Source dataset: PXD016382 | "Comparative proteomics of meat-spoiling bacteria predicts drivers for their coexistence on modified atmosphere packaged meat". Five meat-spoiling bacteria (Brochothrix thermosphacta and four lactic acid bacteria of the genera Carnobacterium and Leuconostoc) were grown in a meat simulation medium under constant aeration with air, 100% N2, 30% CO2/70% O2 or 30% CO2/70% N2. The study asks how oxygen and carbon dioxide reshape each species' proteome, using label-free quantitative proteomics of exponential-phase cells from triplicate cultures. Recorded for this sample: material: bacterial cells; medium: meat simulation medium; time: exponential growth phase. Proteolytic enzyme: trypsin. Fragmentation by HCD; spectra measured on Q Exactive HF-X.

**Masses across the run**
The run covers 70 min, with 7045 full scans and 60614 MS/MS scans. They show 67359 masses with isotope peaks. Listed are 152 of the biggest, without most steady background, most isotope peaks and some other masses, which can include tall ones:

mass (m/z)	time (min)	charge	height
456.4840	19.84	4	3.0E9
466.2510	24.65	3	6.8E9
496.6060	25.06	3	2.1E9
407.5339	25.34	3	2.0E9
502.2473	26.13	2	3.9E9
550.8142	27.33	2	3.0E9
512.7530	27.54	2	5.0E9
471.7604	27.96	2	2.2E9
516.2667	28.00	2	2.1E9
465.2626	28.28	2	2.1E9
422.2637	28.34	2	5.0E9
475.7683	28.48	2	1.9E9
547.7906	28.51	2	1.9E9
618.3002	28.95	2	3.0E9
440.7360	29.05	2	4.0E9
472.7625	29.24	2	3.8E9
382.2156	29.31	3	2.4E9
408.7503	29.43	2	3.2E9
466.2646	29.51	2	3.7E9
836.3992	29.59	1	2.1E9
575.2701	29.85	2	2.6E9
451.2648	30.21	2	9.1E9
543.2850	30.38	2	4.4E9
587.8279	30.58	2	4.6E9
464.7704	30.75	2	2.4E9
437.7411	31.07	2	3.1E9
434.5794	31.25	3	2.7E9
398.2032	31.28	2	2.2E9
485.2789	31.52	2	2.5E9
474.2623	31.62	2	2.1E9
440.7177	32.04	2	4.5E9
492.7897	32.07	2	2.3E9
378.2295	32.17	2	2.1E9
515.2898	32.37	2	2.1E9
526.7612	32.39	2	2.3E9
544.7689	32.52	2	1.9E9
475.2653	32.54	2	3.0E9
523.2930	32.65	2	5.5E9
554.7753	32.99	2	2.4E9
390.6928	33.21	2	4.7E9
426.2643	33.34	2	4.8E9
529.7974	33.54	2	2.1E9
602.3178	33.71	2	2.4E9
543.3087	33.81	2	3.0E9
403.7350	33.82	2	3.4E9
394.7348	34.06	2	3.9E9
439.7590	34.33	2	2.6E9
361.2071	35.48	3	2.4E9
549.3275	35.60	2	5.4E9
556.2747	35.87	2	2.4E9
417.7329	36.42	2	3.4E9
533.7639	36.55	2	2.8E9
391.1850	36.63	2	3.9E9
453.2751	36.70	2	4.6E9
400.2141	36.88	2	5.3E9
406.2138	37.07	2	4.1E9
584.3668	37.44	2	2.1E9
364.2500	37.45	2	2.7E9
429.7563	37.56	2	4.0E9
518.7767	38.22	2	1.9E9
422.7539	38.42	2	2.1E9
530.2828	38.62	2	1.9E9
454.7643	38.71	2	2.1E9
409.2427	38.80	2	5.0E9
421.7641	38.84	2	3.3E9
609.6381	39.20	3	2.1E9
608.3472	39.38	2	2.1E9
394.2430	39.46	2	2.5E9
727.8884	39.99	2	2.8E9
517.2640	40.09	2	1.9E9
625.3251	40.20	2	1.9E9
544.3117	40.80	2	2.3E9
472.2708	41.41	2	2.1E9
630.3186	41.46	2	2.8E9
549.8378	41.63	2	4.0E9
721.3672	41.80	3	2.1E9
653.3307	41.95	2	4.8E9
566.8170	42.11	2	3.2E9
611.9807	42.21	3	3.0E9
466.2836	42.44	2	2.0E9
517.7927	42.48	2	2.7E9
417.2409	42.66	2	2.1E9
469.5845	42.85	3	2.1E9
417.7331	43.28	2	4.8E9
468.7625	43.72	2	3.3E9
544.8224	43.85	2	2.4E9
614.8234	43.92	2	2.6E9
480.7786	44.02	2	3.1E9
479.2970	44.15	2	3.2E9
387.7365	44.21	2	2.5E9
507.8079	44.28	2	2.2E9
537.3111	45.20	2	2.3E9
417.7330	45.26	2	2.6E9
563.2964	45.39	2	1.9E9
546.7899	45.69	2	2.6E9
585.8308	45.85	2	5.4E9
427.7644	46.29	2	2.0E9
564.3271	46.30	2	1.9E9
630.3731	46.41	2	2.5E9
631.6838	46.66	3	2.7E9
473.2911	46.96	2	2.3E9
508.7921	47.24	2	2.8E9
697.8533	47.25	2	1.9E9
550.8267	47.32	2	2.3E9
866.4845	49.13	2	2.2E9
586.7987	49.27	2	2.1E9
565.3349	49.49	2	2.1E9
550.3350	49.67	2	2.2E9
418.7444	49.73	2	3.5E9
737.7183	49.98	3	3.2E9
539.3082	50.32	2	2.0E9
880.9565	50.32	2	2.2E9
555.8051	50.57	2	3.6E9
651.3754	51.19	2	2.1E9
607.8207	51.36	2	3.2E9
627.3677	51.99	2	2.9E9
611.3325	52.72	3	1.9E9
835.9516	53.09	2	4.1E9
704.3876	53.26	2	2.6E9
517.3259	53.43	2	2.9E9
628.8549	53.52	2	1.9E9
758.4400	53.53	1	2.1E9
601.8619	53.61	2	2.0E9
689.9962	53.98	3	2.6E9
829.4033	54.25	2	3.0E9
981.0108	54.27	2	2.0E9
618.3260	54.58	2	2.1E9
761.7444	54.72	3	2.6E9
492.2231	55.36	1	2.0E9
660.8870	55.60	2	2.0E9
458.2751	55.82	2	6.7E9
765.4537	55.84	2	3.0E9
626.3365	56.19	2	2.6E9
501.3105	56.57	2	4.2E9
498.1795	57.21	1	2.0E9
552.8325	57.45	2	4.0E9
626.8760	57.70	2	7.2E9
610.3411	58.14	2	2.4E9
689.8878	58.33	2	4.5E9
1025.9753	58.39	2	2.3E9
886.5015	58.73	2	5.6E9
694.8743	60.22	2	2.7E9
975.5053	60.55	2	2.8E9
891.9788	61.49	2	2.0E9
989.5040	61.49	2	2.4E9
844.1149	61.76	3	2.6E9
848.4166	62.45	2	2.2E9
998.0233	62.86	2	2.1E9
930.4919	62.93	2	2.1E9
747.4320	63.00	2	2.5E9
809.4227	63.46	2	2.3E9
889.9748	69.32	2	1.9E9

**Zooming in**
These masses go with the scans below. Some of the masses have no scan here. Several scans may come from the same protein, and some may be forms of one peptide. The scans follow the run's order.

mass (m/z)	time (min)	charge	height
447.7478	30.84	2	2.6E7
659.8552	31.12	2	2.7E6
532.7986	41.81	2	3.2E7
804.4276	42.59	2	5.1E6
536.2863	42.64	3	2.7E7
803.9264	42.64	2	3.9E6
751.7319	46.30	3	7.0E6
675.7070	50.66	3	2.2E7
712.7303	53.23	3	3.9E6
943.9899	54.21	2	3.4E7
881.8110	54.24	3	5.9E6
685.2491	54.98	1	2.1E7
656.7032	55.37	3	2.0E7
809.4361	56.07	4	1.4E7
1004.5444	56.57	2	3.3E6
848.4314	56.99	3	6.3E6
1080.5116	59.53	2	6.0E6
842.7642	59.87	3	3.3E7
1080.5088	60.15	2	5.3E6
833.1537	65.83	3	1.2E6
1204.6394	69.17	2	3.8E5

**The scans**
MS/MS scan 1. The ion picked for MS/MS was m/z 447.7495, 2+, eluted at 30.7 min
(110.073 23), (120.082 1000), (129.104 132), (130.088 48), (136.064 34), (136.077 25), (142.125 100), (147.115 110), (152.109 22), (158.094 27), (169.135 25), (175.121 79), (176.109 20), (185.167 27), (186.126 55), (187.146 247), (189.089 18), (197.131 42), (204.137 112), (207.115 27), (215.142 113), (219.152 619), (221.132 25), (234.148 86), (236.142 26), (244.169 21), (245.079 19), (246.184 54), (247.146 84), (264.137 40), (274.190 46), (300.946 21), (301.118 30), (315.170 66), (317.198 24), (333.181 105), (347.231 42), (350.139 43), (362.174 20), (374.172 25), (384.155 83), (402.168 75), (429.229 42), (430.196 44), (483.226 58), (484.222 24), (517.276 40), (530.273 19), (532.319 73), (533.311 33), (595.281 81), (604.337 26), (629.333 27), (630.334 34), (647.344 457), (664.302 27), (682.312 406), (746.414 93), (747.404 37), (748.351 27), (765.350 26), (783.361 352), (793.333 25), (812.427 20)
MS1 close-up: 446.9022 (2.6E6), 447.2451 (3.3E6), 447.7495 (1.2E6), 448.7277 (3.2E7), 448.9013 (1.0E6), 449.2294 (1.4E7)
Best match: FVDANTVK isolated at M+1
P(correct): 0.99
Fragment annotation: 120.082 = imm. F; 129.104 = y1-H2O; 130.088 = y1-NH3; 147.115 = y1; 219.152 = a2; 246.184 = y2; 247.146 = b2; 301.118 = DAN internal; 315.170 = y6-H2O++; 347.231 = y3; 362.174 = b3; 402.168 = DANT internal; 532.319 = y5; 629.333 = y6-H2O; 630.334 = y6-H2O M+1; 647.344 = y6; 746.414 = y7

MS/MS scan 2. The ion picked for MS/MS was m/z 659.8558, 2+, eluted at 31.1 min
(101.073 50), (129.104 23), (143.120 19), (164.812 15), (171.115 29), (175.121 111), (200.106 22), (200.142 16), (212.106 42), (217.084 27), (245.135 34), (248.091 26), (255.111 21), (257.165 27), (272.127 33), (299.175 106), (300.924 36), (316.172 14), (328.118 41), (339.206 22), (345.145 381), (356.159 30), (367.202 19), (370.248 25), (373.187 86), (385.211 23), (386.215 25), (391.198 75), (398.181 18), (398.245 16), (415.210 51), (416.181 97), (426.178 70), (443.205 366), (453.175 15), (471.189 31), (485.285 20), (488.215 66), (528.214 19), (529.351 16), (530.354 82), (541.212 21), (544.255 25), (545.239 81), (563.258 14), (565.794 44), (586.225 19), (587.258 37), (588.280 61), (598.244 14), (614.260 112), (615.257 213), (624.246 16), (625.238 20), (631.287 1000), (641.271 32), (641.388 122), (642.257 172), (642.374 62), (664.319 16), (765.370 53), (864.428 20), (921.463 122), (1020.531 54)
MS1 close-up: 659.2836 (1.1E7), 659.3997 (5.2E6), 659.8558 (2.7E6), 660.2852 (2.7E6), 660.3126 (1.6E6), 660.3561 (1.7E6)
Best match: VAQVGVTTTEADK
P(correct): 0.90
Fragment annotation: 101.073 = imm. Q; 129.104 = y1-H2O; 143.120 = a2; 171.115 = b2; 299.175 = b3; 370.248 = a4; 398.245 = b4; 565.794 = y11-H2O++; 664.319 = y6; 765.370 = y7; 864.428 = y8; 921.463 = y9; 1020.531 = y10

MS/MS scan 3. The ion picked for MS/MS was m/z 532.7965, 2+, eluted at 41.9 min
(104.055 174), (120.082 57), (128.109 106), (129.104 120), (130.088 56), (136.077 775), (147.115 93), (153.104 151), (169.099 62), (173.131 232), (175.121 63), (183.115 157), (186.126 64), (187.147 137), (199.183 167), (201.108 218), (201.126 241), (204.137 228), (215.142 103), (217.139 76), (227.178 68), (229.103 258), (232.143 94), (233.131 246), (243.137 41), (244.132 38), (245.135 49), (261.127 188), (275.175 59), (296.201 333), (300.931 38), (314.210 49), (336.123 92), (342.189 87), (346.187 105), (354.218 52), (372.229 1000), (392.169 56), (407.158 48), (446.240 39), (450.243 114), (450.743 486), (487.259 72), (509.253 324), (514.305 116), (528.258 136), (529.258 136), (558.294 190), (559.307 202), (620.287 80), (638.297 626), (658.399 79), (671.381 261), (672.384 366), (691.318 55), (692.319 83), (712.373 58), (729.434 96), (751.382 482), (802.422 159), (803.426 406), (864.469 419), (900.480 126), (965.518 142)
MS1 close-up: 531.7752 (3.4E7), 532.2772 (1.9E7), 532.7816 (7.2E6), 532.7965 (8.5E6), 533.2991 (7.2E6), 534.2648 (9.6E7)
Best match: VTLIEYGNR
P(correct): 0.99
Fragment annotation: 136.077 = imm. Y; 173.131 = a2; 175.121 = y1; 183.115 = b2-H2O; 201.126 = b2; 296.201 = b3-H2O; 314.210 = b3; 346.187 = y3; 509.253 = y4; 620.287 = y5-H2O; 638.297 = y5; 751.382 = y6; 864.469 = y7; 965.518 = y8
Further peaks fit a co-eluting peptide: YPMLADPAGK, charge 2, m/z 531.77; its peaks: 147.115 = y1; 204.137 = y2; 261.127 = b2; 275.175 = y3; 372.229 = y4; 392.169 = b3; 487.259 = y5; 558.294 = y6; 671.381 = y7; 691.318 = b6; 802.422 = y8

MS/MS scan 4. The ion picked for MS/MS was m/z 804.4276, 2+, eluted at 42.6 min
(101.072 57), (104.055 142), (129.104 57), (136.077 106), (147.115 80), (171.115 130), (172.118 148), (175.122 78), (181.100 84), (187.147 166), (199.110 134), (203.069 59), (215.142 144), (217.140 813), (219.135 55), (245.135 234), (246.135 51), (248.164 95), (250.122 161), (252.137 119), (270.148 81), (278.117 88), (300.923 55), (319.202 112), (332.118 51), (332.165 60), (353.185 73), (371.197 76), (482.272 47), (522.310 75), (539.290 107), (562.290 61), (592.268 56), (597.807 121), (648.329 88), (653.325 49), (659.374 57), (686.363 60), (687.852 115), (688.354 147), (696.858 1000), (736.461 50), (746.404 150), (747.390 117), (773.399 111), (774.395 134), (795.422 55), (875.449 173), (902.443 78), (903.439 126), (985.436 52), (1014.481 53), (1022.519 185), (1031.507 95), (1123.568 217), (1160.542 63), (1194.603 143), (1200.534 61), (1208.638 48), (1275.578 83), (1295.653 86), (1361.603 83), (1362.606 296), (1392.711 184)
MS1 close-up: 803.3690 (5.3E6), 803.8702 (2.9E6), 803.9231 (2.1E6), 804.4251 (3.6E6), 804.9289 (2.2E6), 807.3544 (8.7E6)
Best match: LTPTATFESHYIAR isolated at M+1
P(correct): 0.99
Fragment annotation: 136.077 = imm. Y; 175.122 = y1; 187.147 = a2; 215.142 = b2; 252.137 = PTA-H2O internal; 270.148 = PTA internal; 371.197 = TPTA internal; 522.310 = y4; 562.290 = y9++; 597.807 = y10++; 648.329 = y11++; 659.374 = y5; 687.852 = y12-H2O++; 688.354 = y12-H2O++ M+1; 696.858 = y12++; 746.404 = y6; 747.390 = y13++; 875.449 = y7; 1022.519 = y8; 1123.568 = y9; 1194.603 = y10; 1295.653 = y11; 1392.711 = y12

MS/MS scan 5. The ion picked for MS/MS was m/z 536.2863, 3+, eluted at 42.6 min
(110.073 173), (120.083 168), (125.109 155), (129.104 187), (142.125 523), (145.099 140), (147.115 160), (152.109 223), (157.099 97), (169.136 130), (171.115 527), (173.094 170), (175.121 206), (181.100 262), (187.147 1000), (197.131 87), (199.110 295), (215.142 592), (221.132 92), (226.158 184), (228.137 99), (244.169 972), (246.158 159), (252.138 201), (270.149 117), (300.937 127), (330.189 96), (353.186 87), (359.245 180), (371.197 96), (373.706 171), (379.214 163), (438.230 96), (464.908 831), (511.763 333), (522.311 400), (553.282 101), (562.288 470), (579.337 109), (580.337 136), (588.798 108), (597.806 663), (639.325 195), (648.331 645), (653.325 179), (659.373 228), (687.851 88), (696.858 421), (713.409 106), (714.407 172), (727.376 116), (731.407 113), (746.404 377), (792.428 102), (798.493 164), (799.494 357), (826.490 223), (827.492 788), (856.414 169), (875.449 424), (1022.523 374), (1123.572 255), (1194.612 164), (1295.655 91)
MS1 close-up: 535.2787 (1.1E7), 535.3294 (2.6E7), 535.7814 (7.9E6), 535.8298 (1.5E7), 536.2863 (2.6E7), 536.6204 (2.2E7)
Best match: LTPTATFESHYIAR
P(correct): 0.99
Fragment annotation: 110.073 = imm. H; 120.083 = imm. F; 145.099 = TA-CO internal; 171.115 = TP-CO internal; 173.094 = TA internal; 175.121 = y1; 181.100 = TP-H2O internal; 187.147 = a2; 197.131 = b2-H2O; 199.110 = TP internal; 215.142 = b2; 246.158 = y2; 252.138 = PTA-H2O internal; 270.149 = PTA internal; 330.189 = y5++; 359.245 = y3; 371.197 = TPTA internal; 373.706 = y6++; 438.230 = y7++; 464.908 = y12+++; 511.763 = y8++; 522.311 = y4; 553.282 = y9-H2O++; 562.288 = y9++; 588.798 = y10-H2O++; 597.806 = y10++; 639.325 = y11-H2O++; 648.331 = y11++; 659.373 = y5; 687.851 = y12-H2O++; 696.858 = y12++; 746.404 = y6; 875.449 = y7; 1022.523 = y8; 1123.572 = y9; 1194.612 = y10; 1295.655 = y11

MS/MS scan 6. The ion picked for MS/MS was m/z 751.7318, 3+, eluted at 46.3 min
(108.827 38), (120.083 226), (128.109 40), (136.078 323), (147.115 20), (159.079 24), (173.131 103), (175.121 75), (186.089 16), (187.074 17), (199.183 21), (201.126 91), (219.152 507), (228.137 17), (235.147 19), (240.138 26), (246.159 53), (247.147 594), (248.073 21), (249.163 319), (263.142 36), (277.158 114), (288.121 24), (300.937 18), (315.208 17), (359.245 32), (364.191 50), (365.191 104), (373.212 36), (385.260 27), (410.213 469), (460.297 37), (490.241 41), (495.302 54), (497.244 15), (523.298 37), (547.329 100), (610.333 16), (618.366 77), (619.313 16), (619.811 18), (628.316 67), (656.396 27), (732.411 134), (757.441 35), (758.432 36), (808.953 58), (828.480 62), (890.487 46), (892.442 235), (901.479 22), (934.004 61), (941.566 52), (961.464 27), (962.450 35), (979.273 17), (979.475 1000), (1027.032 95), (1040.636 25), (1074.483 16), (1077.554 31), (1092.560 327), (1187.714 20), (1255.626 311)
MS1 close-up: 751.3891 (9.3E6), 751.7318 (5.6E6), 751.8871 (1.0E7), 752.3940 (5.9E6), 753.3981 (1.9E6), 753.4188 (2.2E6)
Best match: VTGESYTAEQFVIATGQRPAK
P(correct): 0.99
Fragment annotation: 120.083 = imm. F; 136.078 = imm. Y; 147.115 = y1; 173.131 = a2; 201.126 = b2; 240.138 = b3-H2O; 288.121 = TGE internal; 315.208 = y3; 656.396 = y6; 757.441 = y7; 758.432 = y14++; 808.953 = y15++; 828.480 = y8; 890.487 = y16++; 934.004 = y17++; 941.566 = y9; 1027.032 = y19++; 1040.636 = y10; 1077.554 = y20++; 1187.714 = y11

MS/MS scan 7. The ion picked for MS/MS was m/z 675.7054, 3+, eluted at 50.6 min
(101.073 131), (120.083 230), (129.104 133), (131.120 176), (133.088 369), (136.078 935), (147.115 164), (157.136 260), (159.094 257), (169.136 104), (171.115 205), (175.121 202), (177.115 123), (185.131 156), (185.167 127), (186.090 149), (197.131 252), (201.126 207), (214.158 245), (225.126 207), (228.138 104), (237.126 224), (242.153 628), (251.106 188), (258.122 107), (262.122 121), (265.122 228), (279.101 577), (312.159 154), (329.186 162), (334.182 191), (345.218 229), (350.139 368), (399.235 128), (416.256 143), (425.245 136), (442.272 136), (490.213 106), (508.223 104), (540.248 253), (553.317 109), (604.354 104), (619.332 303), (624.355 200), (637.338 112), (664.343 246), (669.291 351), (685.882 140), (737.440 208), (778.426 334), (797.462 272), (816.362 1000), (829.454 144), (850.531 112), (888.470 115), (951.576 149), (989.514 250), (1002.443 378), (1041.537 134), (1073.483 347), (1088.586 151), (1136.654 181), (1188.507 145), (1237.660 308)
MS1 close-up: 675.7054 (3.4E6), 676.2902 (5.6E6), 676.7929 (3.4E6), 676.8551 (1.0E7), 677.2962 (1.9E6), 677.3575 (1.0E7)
Best match: QLDIGQYAGQTLIAHAPTK
P(correct): 0.99
Fragment annotation: 101.073 = a1; 129.104 = y1-H2O; 136.078 = imm. Y; 147.115 = y1; 214.158 = a2; 225.126 = b2-NH3; 242.153 = b2; 329.186 = a3; 345.218 = y3; 416.256 = y4; 553.317 = y5; 604.354 = y12++; 624.355 = y6; 637.338 = b6-H2O; 685.882 = y13++; 737.440 = y7; 778.426 = y15++; 850.531 = y8; 951.576 = y9; 1136.654 = y11
Further peaks fit a co-eluting peptide: YDAWFESYDR, charge 2, m/z 676.29; its peaks: 175.121 = y1; 279.101 = b2; 350.139 = b3; 540.248 = y4; 669.291 = y5; 816.362 = y6; 1002.443 = y7; 1073.483 = y8; 1188.507 = y9

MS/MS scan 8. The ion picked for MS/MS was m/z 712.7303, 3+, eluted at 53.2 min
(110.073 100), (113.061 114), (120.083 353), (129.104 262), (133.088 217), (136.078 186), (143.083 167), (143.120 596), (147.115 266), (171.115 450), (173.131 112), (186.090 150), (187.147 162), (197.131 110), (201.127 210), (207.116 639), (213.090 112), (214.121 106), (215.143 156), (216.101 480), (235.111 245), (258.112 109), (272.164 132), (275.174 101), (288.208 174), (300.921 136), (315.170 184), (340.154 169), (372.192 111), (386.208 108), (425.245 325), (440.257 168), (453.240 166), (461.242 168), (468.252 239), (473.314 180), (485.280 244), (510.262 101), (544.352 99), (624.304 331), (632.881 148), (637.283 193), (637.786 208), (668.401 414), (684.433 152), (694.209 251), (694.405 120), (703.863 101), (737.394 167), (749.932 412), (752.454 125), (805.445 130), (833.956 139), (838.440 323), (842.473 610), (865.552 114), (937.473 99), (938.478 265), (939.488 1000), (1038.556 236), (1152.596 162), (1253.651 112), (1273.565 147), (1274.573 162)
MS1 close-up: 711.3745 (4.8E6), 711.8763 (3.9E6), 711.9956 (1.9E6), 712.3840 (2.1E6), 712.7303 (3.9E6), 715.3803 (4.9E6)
Best match: (-17.03)-QLDIGQYAGQTLIAHAPTKK
P(correct): 0.99
Fragment annotation: 110.073 = imm. H; 129.104 = y1-H2O; 136.078 = imm. Y; 147.115 = y1; 197.131 = a2; 207.116 = b2-H2O; 340.154 = b3; 425.245 = a4; 453.240 = b4; 473.314 = y4; 510.262 = b5; 544.352 = y5; 632.881 = y12++; 668.401 = y13++; 749.932 = y14++; 752.454 = y7; 805.445 = y15-NH3++; 833.956 = y16-NH3++; 842.473 = y16++

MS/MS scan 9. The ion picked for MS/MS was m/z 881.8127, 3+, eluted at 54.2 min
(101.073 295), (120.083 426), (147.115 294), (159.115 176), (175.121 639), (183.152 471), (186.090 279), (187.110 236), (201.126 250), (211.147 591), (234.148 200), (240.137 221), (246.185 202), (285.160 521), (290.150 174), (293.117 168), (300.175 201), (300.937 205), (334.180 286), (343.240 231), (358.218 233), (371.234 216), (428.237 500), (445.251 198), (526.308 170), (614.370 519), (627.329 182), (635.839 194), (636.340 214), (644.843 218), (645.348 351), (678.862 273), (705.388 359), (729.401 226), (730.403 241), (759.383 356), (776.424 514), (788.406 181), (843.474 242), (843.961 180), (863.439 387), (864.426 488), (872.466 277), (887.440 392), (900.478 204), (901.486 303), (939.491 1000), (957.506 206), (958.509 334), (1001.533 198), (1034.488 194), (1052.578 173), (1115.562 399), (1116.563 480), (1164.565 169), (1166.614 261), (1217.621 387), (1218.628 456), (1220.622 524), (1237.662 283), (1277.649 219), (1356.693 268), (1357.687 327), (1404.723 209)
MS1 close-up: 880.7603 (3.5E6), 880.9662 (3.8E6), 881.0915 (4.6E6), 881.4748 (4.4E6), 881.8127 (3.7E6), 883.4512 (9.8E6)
Best match: QGVLVDNHLQTTVANIYASGDVISK isolated at M+1
P(correct): 0.90
Fragment annotation: 101.073 = a1; 147.115 = y1; 186.090 = b2; 234.148 = y2; 285.160 = b3; 644.843 = b12-H2O++; 645.348 = b12-H2O++ M+1; 705.388 = y7; 776.424 = y8; 843.961 = b16-NH3++; 863.439 = b8; 939.491 = y9; 1052.578 = y10; 1166.614 = y11; 1220.622 = y12-NH3; 1237.662 = y12

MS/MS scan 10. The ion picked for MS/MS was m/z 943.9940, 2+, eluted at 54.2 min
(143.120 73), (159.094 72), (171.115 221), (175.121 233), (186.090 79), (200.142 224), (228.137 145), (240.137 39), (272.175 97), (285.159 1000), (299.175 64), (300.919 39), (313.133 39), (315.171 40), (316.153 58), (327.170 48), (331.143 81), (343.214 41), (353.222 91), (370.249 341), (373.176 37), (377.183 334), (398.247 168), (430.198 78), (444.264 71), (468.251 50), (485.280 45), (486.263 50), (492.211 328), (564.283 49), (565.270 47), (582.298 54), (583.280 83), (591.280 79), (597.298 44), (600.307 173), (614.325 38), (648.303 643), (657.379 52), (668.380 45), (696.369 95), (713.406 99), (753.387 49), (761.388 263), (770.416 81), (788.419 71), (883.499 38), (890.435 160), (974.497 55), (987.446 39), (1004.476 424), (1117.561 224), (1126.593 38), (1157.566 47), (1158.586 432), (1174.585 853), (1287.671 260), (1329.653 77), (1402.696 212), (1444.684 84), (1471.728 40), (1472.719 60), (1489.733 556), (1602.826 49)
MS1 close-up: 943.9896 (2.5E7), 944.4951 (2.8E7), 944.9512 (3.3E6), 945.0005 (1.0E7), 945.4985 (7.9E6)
Best match: VANISDLGLNEIGVDSDR
P(correct): 0.99
Fragment annotation: 143.120 = a2; 171.115 = b2; 175.121 = y1; 186.090 = AN internal; 200.142 = NI-CO internal; 228.137 = NI internal; 285.159 = b3; 299.175 = ANI internal; 315.171 = NIS internal; 316.153 = ISD internal; 370.249 = a4; 373.176 = SDLG internal; 377.183 = y3; 398.247 = b4; 430.198 = NISD internal; 468.251 = b5-NH3; 485.280 = b5; 492.211 = y4; 582.298 = b6-H2O; 583.280 = b6-NH3; 591.280 = y5; 600.307 = b6; 648.303 = y6; 696.369 = b7-NH3; 753.387 = b8-NH3; 761.388 = y7; 770.416 = b8; 883.499 = b9; 890.435 = y8; 987.446 = y9-NH3; 1004.476 = y9; 1117.561 = y10; 1126.593 = b11; 1157.566 = y11-NH3; 1174.585 = y11; 1287.671 = y12; 1402.696 = y13; 1471.728 = y14-H2O; 1472.719 = y14-H2O M+1; 1489.733 = y14; 1602.826 = y15
Further peaks fit a co-eluting peptide: WGSIDGNPSWMNVTAPR, charge 2, m/z 944.45; its peaks: 272.175 = y2; 331.143 = b3; 343.214 = y3; 444.264 = y4; 657.379 = y6; 788.419 = y7; 974.497 = y8; 1158.586 = y10; 1329.653 = y12; 1444.684 = y13

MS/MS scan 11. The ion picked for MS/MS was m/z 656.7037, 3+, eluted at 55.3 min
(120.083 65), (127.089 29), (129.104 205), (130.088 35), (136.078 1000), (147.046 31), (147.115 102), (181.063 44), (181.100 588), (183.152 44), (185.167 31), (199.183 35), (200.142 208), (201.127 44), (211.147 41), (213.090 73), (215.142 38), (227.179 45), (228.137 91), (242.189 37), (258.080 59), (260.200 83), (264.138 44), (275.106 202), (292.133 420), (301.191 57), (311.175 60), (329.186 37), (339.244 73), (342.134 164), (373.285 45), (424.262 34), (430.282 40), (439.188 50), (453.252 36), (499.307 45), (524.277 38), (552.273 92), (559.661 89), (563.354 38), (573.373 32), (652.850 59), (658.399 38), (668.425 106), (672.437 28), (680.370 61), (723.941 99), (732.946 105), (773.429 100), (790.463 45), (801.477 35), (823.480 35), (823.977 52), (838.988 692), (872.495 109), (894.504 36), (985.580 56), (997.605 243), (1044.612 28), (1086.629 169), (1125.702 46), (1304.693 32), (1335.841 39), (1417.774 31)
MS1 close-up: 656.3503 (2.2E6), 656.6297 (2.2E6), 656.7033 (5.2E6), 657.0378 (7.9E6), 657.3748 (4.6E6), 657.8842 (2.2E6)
Best match: YQPDEPIKPVEVAELLK
P(correct): 0.99
Fragment annotation: 129.104 = y1-H2O; 130.088 = y1-NH3; 136.078 = imm. Y; 147.115 = y1; 183.152 = PI-CO internal; 199.183 = LL-CO internal; 211.147 = PI internal; 213.090 = PD internal; 227.179 = LL internal; 242.189 = y2-H2O; 260.200 = y2; 264.138 = a2; 275.106 = b2-NH3; 292.133 = b2; 339.244 = PIK internal; 342.134 = PDE internal; 373.285 = y3; 439.188 = PDEP internal; 499.307 = y9++; 552.273 = PDEPI internal; 559.661 = y15+++; 563.354 = y10++; 573.373 = y5; 668.425 = y12++; 672.437 = y6; 680.370 = PDEPIK internal; 723.941 = y13-H2O++; 732.946 = y13++; 790.463 = y14++; 801.477 = y7; 838.988 = y15++; 894.504 = y16-NH3++; 997.605 = y9; 1125.702 = y10; 1335.841 = y12

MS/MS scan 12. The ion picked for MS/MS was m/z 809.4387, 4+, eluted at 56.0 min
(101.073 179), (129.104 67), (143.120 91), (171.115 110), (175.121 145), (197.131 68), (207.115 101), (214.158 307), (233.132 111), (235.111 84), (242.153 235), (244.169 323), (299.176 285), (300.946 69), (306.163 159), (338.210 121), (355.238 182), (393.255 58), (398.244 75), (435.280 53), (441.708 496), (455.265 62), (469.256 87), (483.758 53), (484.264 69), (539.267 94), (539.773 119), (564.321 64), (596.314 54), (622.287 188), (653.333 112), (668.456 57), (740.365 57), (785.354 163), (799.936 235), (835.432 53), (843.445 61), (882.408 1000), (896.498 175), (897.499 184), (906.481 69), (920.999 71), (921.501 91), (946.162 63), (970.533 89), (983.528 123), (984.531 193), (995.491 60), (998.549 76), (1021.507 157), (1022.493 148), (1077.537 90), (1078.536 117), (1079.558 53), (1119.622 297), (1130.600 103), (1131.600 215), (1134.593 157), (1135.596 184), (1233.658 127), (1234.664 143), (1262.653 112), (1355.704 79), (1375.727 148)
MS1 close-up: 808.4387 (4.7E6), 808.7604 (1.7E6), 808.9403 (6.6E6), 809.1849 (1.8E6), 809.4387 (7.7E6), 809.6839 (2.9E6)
Best match: VAQVGVTTTEADKRPDLTIIEIPYGQMMR isolated at M+2
P(correct): 0.90
Fragment annotation: 101.073 = imm. Q; 143.120 = a2; 171.115 = b2; 175.121 = y1; 299.176 = b3; 306.163 = y2; 398.244 = b4; 441.708 = y7++; 455.265 = b5; 622.287 = y5; 785.354 = y6; 882.408 = y7; 995.491 = y8; 998.549 = b19++; 1119.622 = b21++

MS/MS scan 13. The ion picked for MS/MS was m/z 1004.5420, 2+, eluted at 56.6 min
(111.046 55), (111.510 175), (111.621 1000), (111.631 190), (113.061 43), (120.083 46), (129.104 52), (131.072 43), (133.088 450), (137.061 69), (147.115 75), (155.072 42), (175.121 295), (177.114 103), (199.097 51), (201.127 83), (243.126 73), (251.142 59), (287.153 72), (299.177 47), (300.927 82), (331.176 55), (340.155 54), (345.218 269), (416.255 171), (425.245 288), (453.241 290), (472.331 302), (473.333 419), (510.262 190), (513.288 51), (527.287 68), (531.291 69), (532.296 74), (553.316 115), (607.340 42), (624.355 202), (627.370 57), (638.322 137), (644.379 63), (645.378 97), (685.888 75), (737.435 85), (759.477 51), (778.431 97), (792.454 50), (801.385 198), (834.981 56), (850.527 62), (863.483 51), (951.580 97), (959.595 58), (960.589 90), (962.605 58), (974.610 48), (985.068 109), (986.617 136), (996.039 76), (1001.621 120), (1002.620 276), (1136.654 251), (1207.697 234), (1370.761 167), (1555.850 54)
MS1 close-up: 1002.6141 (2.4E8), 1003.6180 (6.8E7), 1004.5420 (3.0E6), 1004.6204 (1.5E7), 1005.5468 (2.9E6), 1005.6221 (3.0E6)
Compared with scan 7, the neutral mass is about 17.02 Da lighter. Recurring here: scan 7's y5, y6, y7, y8, y9, y11, y13++ and y15++.
Best match: (-17.03)-QLDIGQYAGQTLIAHAPTK
P(correct): 0.99
Fragment annotation: 129.104 = y1-H2O; 147.115 = y1; 299.177 = IGQ internal; 340.155 = b3; 345.218 = y3; 416.255 = y4; 425.245 = a4; 453.241 = b4; 510.262 = b5; 553.316 = y5; 624.355 = y6; 638.322 = b6; 685.888 = y13++; 737.435 = y7; 778.431 = y15++; 801.385 = b7; 850.527 = y8; 951.580 = y9; 1136.654 = y11; 1207.697 = y12; 1370.761 = y13; 1555.850 = y15

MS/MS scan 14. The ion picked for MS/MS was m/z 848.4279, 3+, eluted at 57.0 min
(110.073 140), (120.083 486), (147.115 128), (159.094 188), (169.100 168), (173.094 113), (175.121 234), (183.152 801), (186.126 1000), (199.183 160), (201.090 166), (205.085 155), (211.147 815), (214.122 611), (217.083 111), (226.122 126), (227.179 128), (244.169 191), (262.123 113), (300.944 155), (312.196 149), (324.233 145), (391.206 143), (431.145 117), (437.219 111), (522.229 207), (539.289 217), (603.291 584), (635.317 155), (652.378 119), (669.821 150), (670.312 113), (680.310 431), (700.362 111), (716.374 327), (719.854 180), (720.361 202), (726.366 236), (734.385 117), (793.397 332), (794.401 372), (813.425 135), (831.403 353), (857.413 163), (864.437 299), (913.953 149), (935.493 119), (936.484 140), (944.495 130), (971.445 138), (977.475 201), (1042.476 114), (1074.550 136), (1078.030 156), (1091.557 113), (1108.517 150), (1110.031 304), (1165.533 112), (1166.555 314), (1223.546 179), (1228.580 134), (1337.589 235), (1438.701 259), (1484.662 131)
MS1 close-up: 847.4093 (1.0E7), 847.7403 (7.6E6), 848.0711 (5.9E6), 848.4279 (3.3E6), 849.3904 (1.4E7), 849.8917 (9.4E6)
Best match: LPITGAELTHDSTDFLDLPDM(+15.99)PK isolated at M+1
P(correct): 0.90
Fragment annotation: 110.073 = imm. H; 120.083 = imm. F; 147.115 = y1; 183.152 = a2; 211.147 = b2; 244.169 = y2; 312.196 = PIT internal; 324.233 = b3; 391.206 = y3; 539.289 = y5-CH4SO; 603.291 = y5; 652.378 = y6-CH4SO; 716.374 = y6; 726.366 = b14++; 831.403 = y7; 913.953 = b17++; 944.495 = y8; 1078.030 = y20-CH4SO++; 1091.557 = y9; 1110.031 = y20++

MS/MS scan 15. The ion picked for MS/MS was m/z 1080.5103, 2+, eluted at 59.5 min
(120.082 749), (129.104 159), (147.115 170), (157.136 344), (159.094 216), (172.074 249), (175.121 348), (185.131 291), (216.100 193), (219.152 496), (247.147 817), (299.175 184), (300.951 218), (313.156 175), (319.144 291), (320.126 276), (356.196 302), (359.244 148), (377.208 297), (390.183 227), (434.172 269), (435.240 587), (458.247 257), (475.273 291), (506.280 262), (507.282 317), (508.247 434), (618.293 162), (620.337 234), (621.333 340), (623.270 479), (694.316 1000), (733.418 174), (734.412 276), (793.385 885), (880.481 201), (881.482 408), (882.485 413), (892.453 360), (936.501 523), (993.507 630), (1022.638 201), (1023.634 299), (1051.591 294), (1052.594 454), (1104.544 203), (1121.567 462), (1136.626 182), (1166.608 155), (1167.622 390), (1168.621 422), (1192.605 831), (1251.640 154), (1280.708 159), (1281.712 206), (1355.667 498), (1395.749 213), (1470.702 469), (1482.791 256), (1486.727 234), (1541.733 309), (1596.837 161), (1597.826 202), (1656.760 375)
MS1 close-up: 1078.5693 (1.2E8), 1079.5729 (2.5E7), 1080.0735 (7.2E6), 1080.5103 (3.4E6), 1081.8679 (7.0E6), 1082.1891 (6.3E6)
Best match: ALNGFDADYAQTVVADMTEK isolated at M+1
P(correct): 0.98
Fragment annotation: 120.082 = imm. F; 129.104 = y1-H2O; 147.115 = y1; 157.136 = a2; 172.074 = NG internal; 185.131 = b2; 299.175 = b3; 319.144 = NGF internal; 320.126 = GFD internal; 356.196 = b4; 377.208 = y3; 434.172 = NGFD internal; 508.247 = y4; 618.293 = b6; 623.270 = y5; 694.316 = y6; 793.385 = y7; 892.453 = y8; 993.507 = y9; 1104.544 = y10-NH3; 1121.567 = y10; 1192.605 = y11; 1355.667 = y12; 1470.702 = y13; 1541.733 = y14; 1656.760 = y15

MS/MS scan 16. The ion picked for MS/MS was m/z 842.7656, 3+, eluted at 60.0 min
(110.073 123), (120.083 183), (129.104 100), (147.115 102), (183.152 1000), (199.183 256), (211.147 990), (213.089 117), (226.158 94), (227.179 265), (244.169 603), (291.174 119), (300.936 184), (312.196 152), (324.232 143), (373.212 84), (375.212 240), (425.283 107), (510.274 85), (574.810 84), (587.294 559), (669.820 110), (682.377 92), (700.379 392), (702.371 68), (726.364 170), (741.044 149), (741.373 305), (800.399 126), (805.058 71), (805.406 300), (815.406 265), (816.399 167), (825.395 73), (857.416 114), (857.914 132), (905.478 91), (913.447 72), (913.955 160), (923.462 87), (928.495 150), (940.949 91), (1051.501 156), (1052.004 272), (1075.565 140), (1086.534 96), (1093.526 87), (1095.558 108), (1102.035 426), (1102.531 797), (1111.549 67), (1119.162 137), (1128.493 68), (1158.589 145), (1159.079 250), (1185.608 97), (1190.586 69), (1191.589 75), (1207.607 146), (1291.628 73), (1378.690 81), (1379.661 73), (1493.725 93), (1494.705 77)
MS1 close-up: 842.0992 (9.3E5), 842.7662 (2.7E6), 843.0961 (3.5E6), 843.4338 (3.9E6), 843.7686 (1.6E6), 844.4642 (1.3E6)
Best match: LPITGAELTHDSTDFLDLPDMPK
P(correct): 0.99
Fragment annotation: 110.073 = imm. H; 120.083 = imm. F; 129.104 = y1-H2O; 147.115 = y1; 183.152 = a2; 211.147 = b2; 213.089 = PD internal; 226.158 = y2-H2O; 244.169 = y2; 312.196 = PIT internal; 324.232 = b3; 375.212 = y3; 425.283 = b4; 574.810 = b11++; 587.294 = y5; 700.379 = y6; 726.364 = b14++; 815.406 = y7; 913.955 = b17++; 928.495 = y8; 1051.501 = y19++; 1052.004 = y19++ M+1; 1075.565 = y9; 1093.526 = y20-NH3++; 1102.035 = y20++; 1102.531 = y20++ M+1; 1190.586 = y10; 1191.589 = y10 M+1

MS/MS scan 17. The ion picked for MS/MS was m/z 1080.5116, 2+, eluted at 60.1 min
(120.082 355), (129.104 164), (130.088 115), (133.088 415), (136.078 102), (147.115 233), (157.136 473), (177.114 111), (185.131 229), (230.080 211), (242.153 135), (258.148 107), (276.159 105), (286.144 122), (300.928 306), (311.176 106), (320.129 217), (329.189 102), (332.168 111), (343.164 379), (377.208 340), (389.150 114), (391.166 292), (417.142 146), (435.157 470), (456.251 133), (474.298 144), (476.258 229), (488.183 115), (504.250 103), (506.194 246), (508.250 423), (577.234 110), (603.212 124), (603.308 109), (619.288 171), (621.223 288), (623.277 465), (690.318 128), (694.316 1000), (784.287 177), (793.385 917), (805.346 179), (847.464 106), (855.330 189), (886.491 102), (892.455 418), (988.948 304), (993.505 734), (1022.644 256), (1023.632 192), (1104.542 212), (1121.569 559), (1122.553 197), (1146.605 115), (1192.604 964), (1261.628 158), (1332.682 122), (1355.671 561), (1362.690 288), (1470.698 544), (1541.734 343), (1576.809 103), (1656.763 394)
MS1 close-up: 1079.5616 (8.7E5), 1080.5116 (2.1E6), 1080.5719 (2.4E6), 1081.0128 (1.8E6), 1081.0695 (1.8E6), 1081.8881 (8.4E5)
Best match: ALN(+0.98)GFDADYAQTVVADMTEK
P(correct): 0.95
Fragment annotation: 120.082 = imm. F; 129.104 = y1-H2O; 130.088 = y1-NH3; 136.078 = imm. Y; 147.115 = y1; 157.136 = a2; 185.131 = b2; 258.148 = y2-H2O; 276.159 = y2; 286.144 = LN(+0.98)G internal; 311.176 = QTV-H2O internal; 320.129 = N(+0.98)GF internal; 329.189 = QTV internal; 377.208 = y3; 391.166 = GFDA internal; 435.157 = N(+0.98)GFD internal; 476.258 = a5; 504.250 = b5; 508.250 = y4; 623.277 = y5; 690.318 = b7; 694.316 = y6; 793.385 = y7; 805.346 = b8; 892.455 = y8; 993.505 = y9; 1104.542 = y10-NH3; 1121.569 = y10; 1192.604 = y11; 1355.671 = y12; 1470.698 = y13; 1541.734 = y14; 1656.763 = y15

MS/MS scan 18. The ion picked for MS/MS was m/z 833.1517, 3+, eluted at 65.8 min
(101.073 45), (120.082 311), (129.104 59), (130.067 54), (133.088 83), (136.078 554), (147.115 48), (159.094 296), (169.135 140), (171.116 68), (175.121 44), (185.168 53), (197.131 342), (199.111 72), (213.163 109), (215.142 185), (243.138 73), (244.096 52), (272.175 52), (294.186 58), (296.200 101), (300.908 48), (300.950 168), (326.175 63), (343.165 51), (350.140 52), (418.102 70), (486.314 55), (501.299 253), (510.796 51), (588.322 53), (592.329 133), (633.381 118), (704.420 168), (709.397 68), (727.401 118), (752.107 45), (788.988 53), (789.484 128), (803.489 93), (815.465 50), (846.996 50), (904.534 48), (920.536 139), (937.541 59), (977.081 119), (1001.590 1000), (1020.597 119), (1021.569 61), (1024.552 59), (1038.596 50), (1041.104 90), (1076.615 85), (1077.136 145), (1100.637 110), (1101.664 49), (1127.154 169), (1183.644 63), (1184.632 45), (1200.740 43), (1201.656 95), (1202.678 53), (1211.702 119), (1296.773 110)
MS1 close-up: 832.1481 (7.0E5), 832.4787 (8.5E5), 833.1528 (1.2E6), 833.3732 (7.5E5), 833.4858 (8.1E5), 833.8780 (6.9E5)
Best match: VLLGDQTPITYPVVPTVAFTLPR
P(correct): 0.99
Fragment annotation: 101.073 = imm. Q; 120.082 = imm. F; 136.078 = imm. Y; 169.135 = PV-CO internal; 171.116 = LG internal; 175.121 = y1; 185.168 = a2; 197.131 = PV internal; 199.111 = TP internal; 213.163 = b2; 215.142 = IT internal; 244.096 = DQ internal; 272.175 = y2; 296.200 = PVV internal; 486.314 = y4; 501.299 = y9++; 633.381 = y5; 704.420 = y6; 709.397 = b7-H2O; 727.401 = b7; 803.489 = y7; 904.534 = y8; 937.541 = b9; 1001.590 = y9; 1020.597 = b10-H2O; 1021.569 = b10-NH3; 1038.596 = b10; 1183.644 = b11-H2O; 1184.632 = b11-NH3; 1201.656 = b11; 1296.773 = y12

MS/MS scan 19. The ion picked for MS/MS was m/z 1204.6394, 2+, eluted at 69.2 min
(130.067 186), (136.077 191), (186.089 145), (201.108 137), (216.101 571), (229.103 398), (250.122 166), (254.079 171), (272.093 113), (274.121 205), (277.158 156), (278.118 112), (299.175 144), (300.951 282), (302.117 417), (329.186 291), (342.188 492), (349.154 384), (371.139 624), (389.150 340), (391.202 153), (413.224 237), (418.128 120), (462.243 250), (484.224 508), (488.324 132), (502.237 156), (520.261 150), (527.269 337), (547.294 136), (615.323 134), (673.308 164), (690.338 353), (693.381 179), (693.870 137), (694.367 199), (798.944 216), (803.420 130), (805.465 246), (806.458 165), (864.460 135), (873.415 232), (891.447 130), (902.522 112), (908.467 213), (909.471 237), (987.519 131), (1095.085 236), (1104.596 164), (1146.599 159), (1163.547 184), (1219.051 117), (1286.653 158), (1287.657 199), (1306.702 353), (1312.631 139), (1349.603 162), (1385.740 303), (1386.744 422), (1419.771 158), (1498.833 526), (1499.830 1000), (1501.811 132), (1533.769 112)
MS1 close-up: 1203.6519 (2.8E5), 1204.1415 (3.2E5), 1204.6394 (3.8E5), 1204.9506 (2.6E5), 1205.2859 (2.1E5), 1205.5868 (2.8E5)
Best match: SQIFAFPTHTGVVLPMIAN(+0.98)YLS isolated at M+1
P(correct): 0.65
Also possible: SQIFAFPTHTGVVLPMIANYLS isolated at M+2, probability 0.10
The extra dalton could be deamidation or an isotope peak.
Fragment annotation (best match): 136.077 = imm. Y; 216.101 = b2; 329.186 = b3; 547.294 = b5; 693.381 = b13++; 694.367 = b6; 891.447 = y8-H2O; 1095.085 = b20++; 1385.740 = b13; 1386.744 = b13 M+1; 1498.833 = b14; 1499.830 = b14 M+1

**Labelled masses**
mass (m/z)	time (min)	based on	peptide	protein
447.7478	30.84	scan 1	FVDANTVK isolated at M+1	NAD(P)/FAD-dependent oxidoreductase (A0AB35FZC1)
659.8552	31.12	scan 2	VAQVGVTTTEADK	NAD(P)/FAD-dependent oxidoreductase (A0AB35FZC1)
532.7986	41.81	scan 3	VTLIEYGNR	NAD(P)/FAD-dependent oxidoreductase (A0AB35FZC1)
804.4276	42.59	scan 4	LTPTATFESHYIAR isolated at M+1	NAD(P)/FAD-dependent oxidoreductase (A0AB35FZC1)
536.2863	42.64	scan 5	LTPTATFESHYIAR	NAD(P)/FAD-dependent oxidoreductase (A0AB35FZC1)
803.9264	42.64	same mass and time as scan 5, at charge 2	LTPTATFESHYIAR	NAD(P)/FAD-dependent oxidoreductase (A0AB35FZC1)
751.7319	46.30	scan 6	VTGESYTAEQFVIATGQRPAK	NAD(P)/FAD-dependent oxidoreductase (A0AB35FZC1)
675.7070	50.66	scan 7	QLDIGQYAGQTLIAHAPTK	Uncharacterized protein (A0ABP2B8U6)
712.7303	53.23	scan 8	(-17.03)-QLDIGQYAGQTLIAHAPTKK	Uncharacterized protein (A0ABP2B8U6)
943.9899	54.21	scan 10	VANISDLGLNEIGVDSDR	NAD(P)/FAD-dependent oxidoreductase (A0AB35FZC1)
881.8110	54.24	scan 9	QGVLVDNHLQTTVANIYASGDVISK isolated at M+1	NAD(P)/FAD-dependent oxidoreductase (A0AB35FZC1)
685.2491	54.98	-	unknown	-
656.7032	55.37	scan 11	YQPDEPIKPVEVAELLK	Uncharacterized protein (A0ABP2B8U6)
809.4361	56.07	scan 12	VAQVGVTTTEADKRPDLTIIEIPYGQMMR isolated at M+2	NAD(P)/FAD-dependent oxidoreductase (A0AB35FZC1)
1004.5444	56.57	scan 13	(-17.03)-QLDIGQYAGQTLIAHAPTK	Uncharacterized protein (A0ABP2B8U6)
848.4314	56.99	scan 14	LPITGAELTHDSTDFLDLPDM(+15.99)PK isolated at M+1	NAD(P)/FAD-dependent oxidoreductase (A0AB35FZC1)
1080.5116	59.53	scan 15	ALNGFDADYAQTVVADMTEK isolated at M+1	NAD(P)/FAD-dependent oxidoreductase (A0AB35FZC1)
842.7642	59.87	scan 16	LPITGAELTHDSTDFLDLPDMPK	NAD(P)/FAD-dependent oxidoreductase (A0AB35FZC1)
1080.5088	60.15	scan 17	ALN(+0.98)GFDADYAQTVVADMTEK	NAD(P)/FAD-dependent oxidoreductase (A0AB35FZC1)
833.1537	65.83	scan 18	VLLGDQTPITYPVVPTVAFTLPR	a variant or close relative of NAD(P)/FAD-dependent oxidoreductase (A0AB35FZC1)
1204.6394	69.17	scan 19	SQIFAFPTHTGVVLPMIAN(+0.98)YLS isolated at M+1 (uncertain)	NAD(P)/FAD-dependent oxidoreductase (A0AB35FZC1), if the peptide is right

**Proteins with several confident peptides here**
- Scans 1, 2, 3, 4, 5, 6, 9, 10, 12, 14, 15, 16, 17 and 18: 11 peptides of NAD(P)/FAD-dependent oxidoreductase (KII88_05290, A0AB35FZC1) or of its close relatives. Scan 19 may belong here too.
- Scans 7, 8, 11 and 13: 3 peptides of Uncharacterized protein (C122C_1702, A0ABP2B8U6). These scans cover residues 16-35 and 54-70 of its 107 residues.